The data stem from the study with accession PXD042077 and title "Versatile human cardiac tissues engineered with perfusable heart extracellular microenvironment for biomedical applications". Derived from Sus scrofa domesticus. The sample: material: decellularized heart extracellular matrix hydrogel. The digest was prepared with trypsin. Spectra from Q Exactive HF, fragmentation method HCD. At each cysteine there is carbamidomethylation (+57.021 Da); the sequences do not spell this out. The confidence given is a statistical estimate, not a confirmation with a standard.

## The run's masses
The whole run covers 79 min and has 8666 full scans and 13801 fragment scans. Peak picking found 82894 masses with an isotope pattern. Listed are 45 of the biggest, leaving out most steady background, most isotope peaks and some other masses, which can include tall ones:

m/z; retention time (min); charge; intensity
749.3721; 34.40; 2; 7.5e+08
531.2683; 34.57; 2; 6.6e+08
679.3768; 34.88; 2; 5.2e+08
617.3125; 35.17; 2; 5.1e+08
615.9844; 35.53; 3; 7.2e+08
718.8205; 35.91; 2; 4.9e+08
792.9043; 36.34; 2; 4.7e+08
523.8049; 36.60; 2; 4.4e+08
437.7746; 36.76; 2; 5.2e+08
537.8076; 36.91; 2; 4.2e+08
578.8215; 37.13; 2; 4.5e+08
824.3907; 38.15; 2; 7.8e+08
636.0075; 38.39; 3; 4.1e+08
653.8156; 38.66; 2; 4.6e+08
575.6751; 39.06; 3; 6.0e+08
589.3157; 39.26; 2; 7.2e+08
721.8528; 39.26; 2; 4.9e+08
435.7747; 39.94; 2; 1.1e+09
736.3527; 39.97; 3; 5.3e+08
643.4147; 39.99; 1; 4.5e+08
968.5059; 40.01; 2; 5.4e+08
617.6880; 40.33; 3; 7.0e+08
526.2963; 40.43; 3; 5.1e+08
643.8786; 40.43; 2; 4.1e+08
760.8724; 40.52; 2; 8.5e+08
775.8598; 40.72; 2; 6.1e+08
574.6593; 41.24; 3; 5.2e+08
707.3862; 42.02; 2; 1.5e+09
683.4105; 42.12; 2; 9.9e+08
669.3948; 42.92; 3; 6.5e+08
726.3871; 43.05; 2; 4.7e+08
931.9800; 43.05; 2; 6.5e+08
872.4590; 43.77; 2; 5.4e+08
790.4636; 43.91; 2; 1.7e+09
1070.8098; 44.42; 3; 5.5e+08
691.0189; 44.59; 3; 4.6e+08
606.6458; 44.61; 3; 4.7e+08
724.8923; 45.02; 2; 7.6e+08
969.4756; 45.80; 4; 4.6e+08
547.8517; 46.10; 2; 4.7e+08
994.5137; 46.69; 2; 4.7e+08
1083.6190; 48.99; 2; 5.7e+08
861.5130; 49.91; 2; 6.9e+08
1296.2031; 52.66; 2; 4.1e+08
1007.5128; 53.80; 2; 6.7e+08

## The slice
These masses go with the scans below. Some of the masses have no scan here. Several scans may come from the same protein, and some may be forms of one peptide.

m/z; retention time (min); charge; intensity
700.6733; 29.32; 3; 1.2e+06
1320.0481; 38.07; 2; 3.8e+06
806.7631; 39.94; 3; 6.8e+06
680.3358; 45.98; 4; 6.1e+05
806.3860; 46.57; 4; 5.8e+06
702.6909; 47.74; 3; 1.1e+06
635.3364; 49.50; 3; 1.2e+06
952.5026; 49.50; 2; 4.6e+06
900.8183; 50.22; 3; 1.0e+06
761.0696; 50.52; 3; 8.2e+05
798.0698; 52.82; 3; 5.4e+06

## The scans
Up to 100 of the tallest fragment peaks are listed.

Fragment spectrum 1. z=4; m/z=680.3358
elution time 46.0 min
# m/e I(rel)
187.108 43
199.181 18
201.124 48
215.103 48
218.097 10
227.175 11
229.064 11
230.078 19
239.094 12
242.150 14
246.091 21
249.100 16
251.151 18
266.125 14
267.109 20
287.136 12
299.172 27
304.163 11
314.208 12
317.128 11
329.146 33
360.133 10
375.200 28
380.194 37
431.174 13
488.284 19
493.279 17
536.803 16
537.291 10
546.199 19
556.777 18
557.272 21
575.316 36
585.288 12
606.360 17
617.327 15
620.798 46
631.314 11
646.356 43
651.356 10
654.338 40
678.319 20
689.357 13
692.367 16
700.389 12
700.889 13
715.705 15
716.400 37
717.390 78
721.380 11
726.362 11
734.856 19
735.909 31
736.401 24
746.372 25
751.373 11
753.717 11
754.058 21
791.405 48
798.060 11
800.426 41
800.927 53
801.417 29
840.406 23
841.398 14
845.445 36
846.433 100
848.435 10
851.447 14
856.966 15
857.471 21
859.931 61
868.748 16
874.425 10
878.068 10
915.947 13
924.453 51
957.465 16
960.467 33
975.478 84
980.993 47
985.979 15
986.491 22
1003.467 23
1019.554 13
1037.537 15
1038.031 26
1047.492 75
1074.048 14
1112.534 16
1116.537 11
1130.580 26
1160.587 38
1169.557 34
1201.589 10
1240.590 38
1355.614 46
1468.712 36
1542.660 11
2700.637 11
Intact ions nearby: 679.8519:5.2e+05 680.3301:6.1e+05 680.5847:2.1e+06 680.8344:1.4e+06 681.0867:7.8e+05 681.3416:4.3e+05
What each peak is:
y8 846.433
y9 975.478
y7 717.390
y16^2 859.931
y17^2 924.453
y15^2 791.405
b2 215.103
internal SI 201.124
y18^2 980.993
y13 1355.614
y12^2 620.798
y6 646.356
a2 187.108
y18^3 654.338
y12 1240.590
internal IEH 380.194
y5 575.316
y14 1468.712
y11 1169.557
b3 329.146
y3 375.200
internal NAL 299.172
y19^2 M+1 1038.031
y21^3 M+1 754.058
internal NM 246.091
internal EH 267.109
y13^2 678.319
y14^2 734.856
y4 488.284
internal DN 230.078
internal HL 251.151
internal LI-CO 199.181
y10^2 556.777
internal LIEH 493.279
y9-H2O 957.465
y10 1112.534
internal EH-H2O 249.100
y20^3 715.705
y19^2 1037.537
internal AGH 266.125
internal NMNA 431.174
y17-NH3^2 915.947
y11^2 585.288
y2-NH3 287.136
internal MNA 317.128
y2 304.163
internal LI 227.175
y21^3 753.717
internal NM-CO 218.097
internal NMN 360.133
Peptide candidates:
  VDNMNALIEHLIDAGHEEAASIAER: confident, 99%

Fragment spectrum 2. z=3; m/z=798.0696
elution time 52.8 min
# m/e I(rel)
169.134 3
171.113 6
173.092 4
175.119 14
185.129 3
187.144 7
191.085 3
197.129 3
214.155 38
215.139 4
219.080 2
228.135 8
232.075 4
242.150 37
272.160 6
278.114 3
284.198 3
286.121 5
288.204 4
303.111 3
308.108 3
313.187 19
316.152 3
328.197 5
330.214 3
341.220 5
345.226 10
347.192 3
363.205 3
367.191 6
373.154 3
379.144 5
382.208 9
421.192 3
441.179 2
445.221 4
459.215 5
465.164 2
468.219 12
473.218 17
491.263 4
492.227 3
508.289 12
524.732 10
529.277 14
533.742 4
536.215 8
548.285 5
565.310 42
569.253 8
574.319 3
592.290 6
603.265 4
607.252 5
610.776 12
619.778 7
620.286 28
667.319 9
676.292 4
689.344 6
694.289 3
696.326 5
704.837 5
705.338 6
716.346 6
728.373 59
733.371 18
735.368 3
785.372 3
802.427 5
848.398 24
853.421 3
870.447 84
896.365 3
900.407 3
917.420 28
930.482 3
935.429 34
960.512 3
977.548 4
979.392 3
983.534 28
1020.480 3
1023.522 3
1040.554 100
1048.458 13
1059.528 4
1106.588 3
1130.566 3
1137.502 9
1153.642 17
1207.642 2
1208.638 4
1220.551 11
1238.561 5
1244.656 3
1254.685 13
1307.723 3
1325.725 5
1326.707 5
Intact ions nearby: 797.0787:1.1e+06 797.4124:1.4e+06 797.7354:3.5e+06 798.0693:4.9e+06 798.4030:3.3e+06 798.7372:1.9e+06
What each peak is: -
Peptide candidates: no peptide assigned

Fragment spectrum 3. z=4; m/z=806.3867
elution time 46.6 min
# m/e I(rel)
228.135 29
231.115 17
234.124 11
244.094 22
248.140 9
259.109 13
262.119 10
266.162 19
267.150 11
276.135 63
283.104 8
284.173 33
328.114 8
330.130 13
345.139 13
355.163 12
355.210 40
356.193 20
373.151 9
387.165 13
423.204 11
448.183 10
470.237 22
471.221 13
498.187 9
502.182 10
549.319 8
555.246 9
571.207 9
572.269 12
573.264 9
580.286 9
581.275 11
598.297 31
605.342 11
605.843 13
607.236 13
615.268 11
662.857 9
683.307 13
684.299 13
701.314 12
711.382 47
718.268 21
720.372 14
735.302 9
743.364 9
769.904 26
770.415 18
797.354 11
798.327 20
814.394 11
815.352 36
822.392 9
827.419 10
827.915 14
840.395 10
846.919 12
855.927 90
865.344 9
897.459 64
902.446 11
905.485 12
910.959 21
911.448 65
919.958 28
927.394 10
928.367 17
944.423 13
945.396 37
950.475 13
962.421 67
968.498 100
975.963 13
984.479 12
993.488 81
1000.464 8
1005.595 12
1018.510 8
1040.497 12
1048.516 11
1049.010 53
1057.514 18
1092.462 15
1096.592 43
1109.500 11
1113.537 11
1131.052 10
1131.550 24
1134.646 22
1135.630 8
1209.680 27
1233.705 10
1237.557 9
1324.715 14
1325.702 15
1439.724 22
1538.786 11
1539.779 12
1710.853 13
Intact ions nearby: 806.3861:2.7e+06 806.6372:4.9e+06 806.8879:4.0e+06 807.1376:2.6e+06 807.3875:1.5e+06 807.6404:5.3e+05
What each peak is:
y8 968.498
y15^2 855.927
y17^2 993.488
b8 962.421
y16-NH3^2 911.448
y7 897.459
internal FQ 276.135
y18-NH3^2 1049.010
y6 711.382
y9 1096.592
y3 355.210
b8-NH3 945.396
b7 815.352
y2 284.173
y5 598.297
b2 228.135
y16^2 919.958
y10 1209.680
y13^2 769.904
y19^2 M+1 1131.550
internal QD 244.094
y4 470.237
y12 1439.724
y16-H2O^2 910.959
b3 356.193
b7-NH3 798.327
y2-H2O 266.162
y18^2 1057.514
b9-NH3 1092.462
y14^2 M+1 827.915
y12^2 720.372
y11 1324.715
b4 471.221
y15 1710.853
internal QDT 345.139
y10^2 M+1 605.843
internal DVD 330.130
y8-H2O 950.475
b8-H2O 944.423
b6-H2O 683.307
b5 572.269
y15-H2O^2 846.919
y17-H2O^2 984.479
b6 701.314
y13 M+1 1539.779
b7-H2O 797.354
y18-H2O^2 1048.516
y10^2 605.342
y5-NH3 581.275
y13 1538.786
internal NF-CO 234.124
internal FFQ 423.204
y2-NH3 267.150
b9 1109.500
internal FQGD 448.183
y14^2 827.419
internal NF 262.119
y19^2 1131.052
y5-H2O 580.286
y11^2 662.857
b10 1237.557
internal FQ-CO 248.140
b5-NH3 555.246
Peptide candidates:
  NLQDTENFFQFQGDVDDLKAWLQDAHK: confident, 99%

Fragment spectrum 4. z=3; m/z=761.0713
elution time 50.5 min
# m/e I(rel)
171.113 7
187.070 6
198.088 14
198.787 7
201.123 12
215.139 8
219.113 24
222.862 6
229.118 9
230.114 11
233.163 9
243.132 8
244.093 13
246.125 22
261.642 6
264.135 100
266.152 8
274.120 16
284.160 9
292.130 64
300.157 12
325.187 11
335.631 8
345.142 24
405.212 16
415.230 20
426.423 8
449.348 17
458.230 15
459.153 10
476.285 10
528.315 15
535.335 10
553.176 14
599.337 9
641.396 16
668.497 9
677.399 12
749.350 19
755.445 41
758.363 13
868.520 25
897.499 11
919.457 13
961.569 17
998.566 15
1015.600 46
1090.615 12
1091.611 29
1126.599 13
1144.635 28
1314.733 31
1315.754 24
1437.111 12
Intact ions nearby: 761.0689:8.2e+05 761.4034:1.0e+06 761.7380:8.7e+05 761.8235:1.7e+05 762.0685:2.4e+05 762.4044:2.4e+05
What each peak is: -
Peptide candidates: no peptide assigned

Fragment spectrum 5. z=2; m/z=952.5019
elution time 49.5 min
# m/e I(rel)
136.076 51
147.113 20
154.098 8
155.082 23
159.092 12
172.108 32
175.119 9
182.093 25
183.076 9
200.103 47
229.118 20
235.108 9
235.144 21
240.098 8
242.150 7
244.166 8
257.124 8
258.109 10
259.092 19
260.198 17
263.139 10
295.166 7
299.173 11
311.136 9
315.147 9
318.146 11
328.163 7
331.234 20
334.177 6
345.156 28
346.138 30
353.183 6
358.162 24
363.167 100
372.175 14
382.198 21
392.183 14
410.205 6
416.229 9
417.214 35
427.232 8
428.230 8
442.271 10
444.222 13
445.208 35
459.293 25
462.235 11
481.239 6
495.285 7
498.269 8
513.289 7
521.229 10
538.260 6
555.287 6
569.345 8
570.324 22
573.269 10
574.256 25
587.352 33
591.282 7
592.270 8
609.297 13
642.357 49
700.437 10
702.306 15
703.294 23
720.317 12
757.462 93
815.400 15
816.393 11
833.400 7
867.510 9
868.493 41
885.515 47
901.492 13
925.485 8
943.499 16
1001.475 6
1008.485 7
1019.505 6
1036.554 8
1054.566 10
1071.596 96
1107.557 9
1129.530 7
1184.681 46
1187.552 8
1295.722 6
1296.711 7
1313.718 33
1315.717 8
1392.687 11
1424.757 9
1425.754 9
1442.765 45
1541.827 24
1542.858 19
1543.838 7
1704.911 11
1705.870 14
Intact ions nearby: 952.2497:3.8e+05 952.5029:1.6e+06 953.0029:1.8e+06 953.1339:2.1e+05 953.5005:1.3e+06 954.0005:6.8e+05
What each peak is:
b3 363.167
y9 1071.596
y7 757.462
Imm-Y 136.076
y8 885.515
b2 200.103
y10 1184.681
y12 1442.765
y8-NH3 868.493
b4-NH3 445.208
y5 587.352
y11 1313.718
a2 172.108
b3-NH3 346.138
b3-H2O 345.156
b5-NH3 574.256
b2-H2O 182.093
y4 459.293
y13 1541.827
internal VEE 358.162
b6-NH3 703.294
y5-NH3 570.324
internal YV-CO 235.144
y3 331.234
y1 147.113
internal VE 229.118
internal EE 259.092
y2 260.198
prec-H2O^2 943.499
b7-H2O 815.400
b6-H2O 702.306
internal EEL 372.175
internal YVE 392.183
b4-H2O 444.222
Imm-W 159.092
b6 720.317
y14 1704.911
b4 462.235
internal QGL 299.173
y9-NH3 1054.566
y4-NH3 442.271
y6 700.437
internal YV 263.139
b5-H2O 573.269
y12-H2O M+1 1425.754
internal WQ 315.147
internal AY 235.108
b2-NH3 183.076
y12-H2O 1424.757
internal QQ 257.124
internal LWQ 428.230
internal QGLQ 427.232
b9-H2O 1129.530
b7 833.400
b5 591.282
internal LQ 242.150
internal QQA 328.163
b8-H2O 1001.475
internal AYV 334.177
y11-H2O 1295.722
Peptide candidates:
  QAYVEELWQGLQQALK: confident, 99%

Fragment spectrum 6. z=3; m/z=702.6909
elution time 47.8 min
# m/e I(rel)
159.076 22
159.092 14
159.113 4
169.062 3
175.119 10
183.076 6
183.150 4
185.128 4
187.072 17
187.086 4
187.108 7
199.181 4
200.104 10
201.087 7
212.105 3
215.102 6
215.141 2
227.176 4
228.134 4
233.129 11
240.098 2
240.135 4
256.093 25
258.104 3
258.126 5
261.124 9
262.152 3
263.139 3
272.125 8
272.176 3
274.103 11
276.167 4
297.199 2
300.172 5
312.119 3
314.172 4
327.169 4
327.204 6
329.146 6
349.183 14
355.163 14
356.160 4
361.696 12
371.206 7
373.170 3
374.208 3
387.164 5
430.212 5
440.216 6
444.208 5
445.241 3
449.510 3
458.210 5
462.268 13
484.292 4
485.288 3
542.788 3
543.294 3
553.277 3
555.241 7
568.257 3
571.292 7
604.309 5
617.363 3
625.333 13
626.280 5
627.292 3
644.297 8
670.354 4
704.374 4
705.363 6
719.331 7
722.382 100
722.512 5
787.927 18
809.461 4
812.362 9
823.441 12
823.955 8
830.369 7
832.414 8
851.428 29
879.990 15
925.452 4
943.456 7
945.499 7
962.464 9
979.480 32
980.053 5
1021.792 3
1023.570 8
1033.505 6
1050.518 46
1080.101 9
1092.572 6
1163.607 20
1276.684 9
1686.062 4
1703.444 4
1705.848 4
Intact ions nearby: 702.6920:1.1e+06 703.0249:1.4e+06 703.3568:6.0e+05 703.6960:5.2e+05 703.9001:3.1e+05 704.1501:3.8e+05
What each peak is:
y6 722.382
y9 1050.518
y8 979.480
y7 851.428
b3-H2O 256.093
a2 159.076
y10 1163.607
b2 187.072
Imm-W 159.092
y3 349.183
b4-H2O 355.163
y4 462.268
y5 625.333
y6^2 361.696
b3 274.103
internal PY-CO 233.129
internal AQ 200.104
y1 175.119
b8-H2O 812.362
y11 1276.684
internal PY 261.124
y8-NH3 962.464
b7 644.297
internal AEA 272.125
b9 943.456
internal SV 187.108
internal AWL 371.206
internal AE 201.087
b8 830.369
b6-H2O 555.241
y6-NH3 705.363
y9-NH3 1033.505
internal AQE 329.146
internal AE-H2O 183.076
internal EAW 387.164
b5 444.208
b7-H2O 626.280
internal AW 258.126
internal WL 300.172
internal SV-CO 159.113
internal IA 185.128
internal LI-CO 199.181
b9-H2O 925.452
internal AWLI 484.292
y6-H2O 704.374
internal LI 227.176
y2 262.152
internal PYL 374.208
internal WL-CO 272.176
y4-NH3 445.241
b2-H2O 169.062
b4 373.170
Peptide candidates:
  DASVAEAWLIAQEPYLSSR: confident, 99%

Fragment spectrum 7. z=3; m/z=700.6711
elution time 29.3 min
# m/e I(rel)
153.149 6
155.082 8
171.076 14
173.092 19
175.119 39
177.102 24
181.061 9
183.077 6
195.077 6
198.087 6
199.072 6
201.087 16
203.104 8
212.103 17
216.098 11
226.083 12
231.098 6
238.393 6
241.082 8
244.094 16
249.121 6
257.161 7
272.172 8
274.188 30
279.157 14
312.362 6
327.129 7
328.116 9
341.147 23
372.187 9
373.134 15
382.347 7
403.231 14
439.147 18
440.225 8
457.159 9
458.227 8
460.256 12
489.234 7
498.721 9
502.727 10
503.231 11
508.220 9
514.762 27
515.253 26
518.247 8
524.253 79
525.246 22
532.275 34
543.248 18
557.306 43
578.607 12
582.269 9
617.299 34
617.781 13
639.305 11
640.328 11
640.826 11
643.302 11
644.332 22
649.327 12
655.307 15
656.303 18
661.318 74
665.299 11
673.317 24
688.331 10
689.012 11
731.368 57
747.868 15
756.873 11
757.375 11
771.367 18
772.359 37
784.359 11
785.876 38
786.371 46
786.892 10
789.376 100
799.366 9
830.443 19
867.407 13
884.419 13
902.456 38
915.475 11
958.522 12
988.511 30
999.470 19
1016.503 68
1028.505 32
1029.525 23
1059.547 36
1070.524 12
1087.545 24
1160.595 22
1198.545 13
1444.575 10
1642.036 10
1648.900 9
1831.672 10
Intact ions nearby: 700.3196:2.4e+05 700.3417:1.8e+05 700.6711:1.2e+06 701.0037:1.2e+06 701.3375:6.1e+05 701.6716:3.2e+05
What each peak is:
y6 789.376
y5 661.318
y8 1016.503
y1 175.119
y7 902.456
y6-NH3 772.359
y4 532.275
y2 274.188
y4-NH3 515.253
y9 1087.545
b6 673.317
internal PNE 341.147
y8-NH3 999.470
a2 173.092
y6-H2O 771.367
b2 201.087
b6-H2O 655.307
y3 403.231
b11 1198.545
b8 884.419
y9-NH3 1070.524
y5-H2O 643.302
b9-NH3^2 498.721
internal KEN 372.187
b4 458.227
y2-NH3 257.161
b2-H2O 183.077
Peptide candidates:
  AEKENTPNEANLQEEEVR: confident, 99%

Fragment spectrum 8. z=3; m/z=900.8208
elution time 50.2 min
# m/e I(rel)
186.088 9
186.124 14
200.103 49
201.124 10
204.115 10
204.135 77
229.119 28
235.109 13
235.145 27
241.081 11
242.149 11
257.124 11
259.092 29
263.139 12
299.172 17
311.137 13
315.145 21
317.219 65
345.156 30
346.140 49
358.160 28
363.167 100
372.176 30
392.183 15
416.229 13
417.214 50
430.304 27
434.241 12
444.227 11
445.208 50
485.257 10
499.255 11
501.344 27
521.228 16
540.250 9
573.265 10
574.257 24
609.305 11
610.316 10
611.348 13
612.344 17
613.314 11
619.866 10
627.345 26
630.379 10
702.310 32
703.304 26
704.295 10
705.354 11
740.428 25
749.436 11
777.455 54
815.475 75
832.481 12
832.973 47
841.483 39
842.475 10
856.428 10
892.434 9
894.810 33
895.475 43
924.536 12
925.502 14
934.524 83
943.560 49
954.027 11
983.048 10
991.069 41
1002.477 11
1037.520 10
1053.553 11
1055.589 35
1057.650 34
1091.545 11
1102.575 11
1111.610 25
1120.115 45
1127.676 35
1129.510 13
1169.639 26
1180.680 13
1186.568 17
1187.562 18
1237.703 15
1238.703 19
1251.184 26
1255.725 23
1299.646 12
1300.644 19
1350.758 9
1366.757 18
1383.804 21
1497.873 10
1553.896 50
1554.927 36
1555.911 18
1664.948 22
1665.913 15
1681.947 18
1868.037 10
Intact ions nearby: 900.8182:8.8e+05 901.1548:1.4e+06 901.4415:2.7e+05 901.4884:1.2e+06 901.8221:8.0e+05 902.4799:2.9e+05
Relative to scan 5, this peptide measures about 796.45 Da heavier. The peaks in common include scan 5's b2 and b3. Moved by the same mass: that scan's y1 to 943.560 (y9 here), y3 to 1127.676 (y11 here), y4 to 1255.725 (y12 here), y5 to 1383.804 (y13 here), y7 to 1553.896 (y15 here).
What each peak is:
b3 363.167
y17^2 934.524
y2 204.135
y8 815.475
y3 317.219
y15^2 777.455
b4-NH3 445.208
y15 1553.896
y9 943.560
b3-NH3 346.140
b2 200.103
y16-NH3^2 832.973
y20^2 1120.115
y18^2 991.069
y16^2 841.483
y19^2 1055.589
y11 1127.676
prec-H2O^3 894.810
b6-H2O 702.310
b3-H2O 345.156
internal EEL 372.176
internal EE 259.092
internal VEE 358.160
internal VE 229.119
internal YV-CO 235.145
y4 430.304
y5 501.344
y22^2 1251.184
b6-NH3 703.304
y21^2 1169.639
y20-NH3^2 1111.610
y7-H2O 740.428
b5-NH3 574.257
y12 1255.725
y16-NH3 1664.948
internal WQ 315.145
y13 1383.804
y12-NH3 1238.703
b11-H2O M+1 1300.644
y13-NH3 1366.757
b10-H2O M+1 1187.562
y16 1681.947
b10-H2O 1186.568
internal QGL 299.172
internal YVEE 521.228
internal YVE 392.183
y2-H2O 186.124
internal AY 235.109
internal YV 263.139
b11-H2O 1299.646
y16-H2O^2 832.481
internal LQ 242.149
internal EE-H2O 241.081
b19-H2O^2 1091.545
b4-H2O 444.227
internal QQ 257.124
b5-H2O 573.265
internal VE-CO 201.124
y17 1868.037
y6 630.379
y12-NH3^2 619.866
internal QG 186.088
Peptide candidates:
  QAYVEELWQGLQQALKGQEALLGK: confident, 99%

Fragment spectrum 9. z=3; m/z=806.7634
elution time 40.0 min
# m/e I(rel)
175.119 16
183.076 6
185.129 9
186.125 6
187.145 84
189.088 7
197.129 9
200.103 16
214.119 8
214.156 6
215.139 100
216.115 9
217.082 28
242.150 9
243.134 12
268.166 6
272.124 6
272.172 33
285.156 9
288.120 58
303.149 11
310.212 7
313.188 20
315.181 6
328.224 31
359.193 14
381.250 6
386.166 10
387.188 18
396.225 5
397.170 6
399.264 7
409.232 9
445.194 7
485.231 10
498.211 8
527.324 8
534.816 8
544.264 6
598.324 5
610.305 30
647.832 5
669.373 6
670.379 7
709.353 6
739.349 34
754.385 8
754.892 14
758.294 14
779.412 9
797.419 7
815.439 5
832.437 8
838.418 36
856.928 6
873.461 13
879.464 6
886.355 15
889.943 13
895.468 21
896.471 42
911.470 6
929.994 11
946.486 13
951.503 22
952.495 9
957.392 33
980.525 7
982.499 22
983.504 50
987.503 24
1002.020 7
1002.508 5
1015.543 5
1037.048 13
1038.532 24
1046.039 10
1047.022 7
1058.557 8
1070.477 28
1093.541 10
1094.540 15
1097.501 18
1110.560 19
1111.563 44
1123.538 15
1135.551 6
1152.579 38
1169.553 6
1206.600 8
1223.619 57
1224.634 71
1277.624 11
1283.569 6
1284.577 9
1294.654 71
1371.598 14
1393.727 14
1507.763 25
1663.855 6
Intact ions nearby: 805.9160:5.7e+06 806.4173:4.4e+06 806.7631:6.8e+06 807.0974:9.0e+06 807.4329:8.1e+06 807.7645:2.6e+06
What each peak is:
b2 215.139
a2 187.145
y12 1294.654
y11 1223.619
y10 1152.579
y7 838.418
y6 739.349
y2 272.172
b3 328.224
y5 610.305
internal ES 217.082
y14 1507.763
y9 1038.532
y8 951.503
internal IAQ 313.188
internal AQ 200.103
y1 175.119
y13 1393.727
y17^2 889.943
y18^2 946.486
y12-NH3 1277.624
y20^2 1046.039
internal DGVN 386.166
y3 409.232
internal NVA 285.156
internal IA 185.129
b2-H2O 197.129
internal QI 242.150
y16^2 832.437
y11-NH3 1206.600
internal VN 214.119
b5 527.324
y14^2 754.385
b4 399.264
b3-H2O 310.212
internal ES-CO 189.088
internal QI-CO 214.156
y10-NH3 1135.551
y16 1663.855
internal DGV 272.124
internal VN-CO 186.125
b4-H2O 381.250
y12^2 647.832
Peptide candidates:
  TLIAQIDGVNVAANSLVESNHPR: confident, 99%
Looks chimeric with: LESDVLAQMEYCR [z=2] - b2 243.134, b4 445.194, y3 498.211, b5 544.264, y5 758.294, y6 886.355, y7 957.392, y8 1070.477, y9 1169.553, y10 1284.577, y11 1371.598

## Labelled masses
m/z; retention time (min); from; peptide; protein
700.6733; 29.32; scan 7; AEKENTPNEANLQEEEVR; RNA-binding protein with multiple splicing isoform X3 (A0A480HZ78)
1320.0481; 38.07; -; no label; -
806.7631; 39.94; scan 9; TLIAQIDGVNVAANSLVESNHPR; SPTB
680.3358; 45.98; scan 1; VDNMNALIEHLIDAGHEEAASIAER; SPTB
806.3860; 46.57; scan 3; NLQDTENFFQFQGDVDDLKAWLQDAHK; SPTB
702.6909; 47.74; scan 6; DASVAEAWLIAQEPYLSSR; SPTB
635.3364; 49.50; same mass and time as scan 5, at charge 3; QAYVEELWQGLQQALK; SPTB
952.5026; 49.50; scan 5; QAYVEELWQGLQQALK; SPTB
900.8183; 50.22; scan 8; QAYVEELWQGLQQALKGQEALLGK; SPTB
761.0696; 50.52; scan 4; no label; -
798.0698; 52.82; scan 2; no label; -

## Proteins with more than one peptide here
- Scans 1, 3, 5, 6, 8 and 9: 6 peptides of Spectrin beta chain (SPTB, A0A4X1UEV8). These scans cover residues 842-868, 1003-1025, 1140-1163, 1851-1875 and 2121-2139 of its 2434 residues.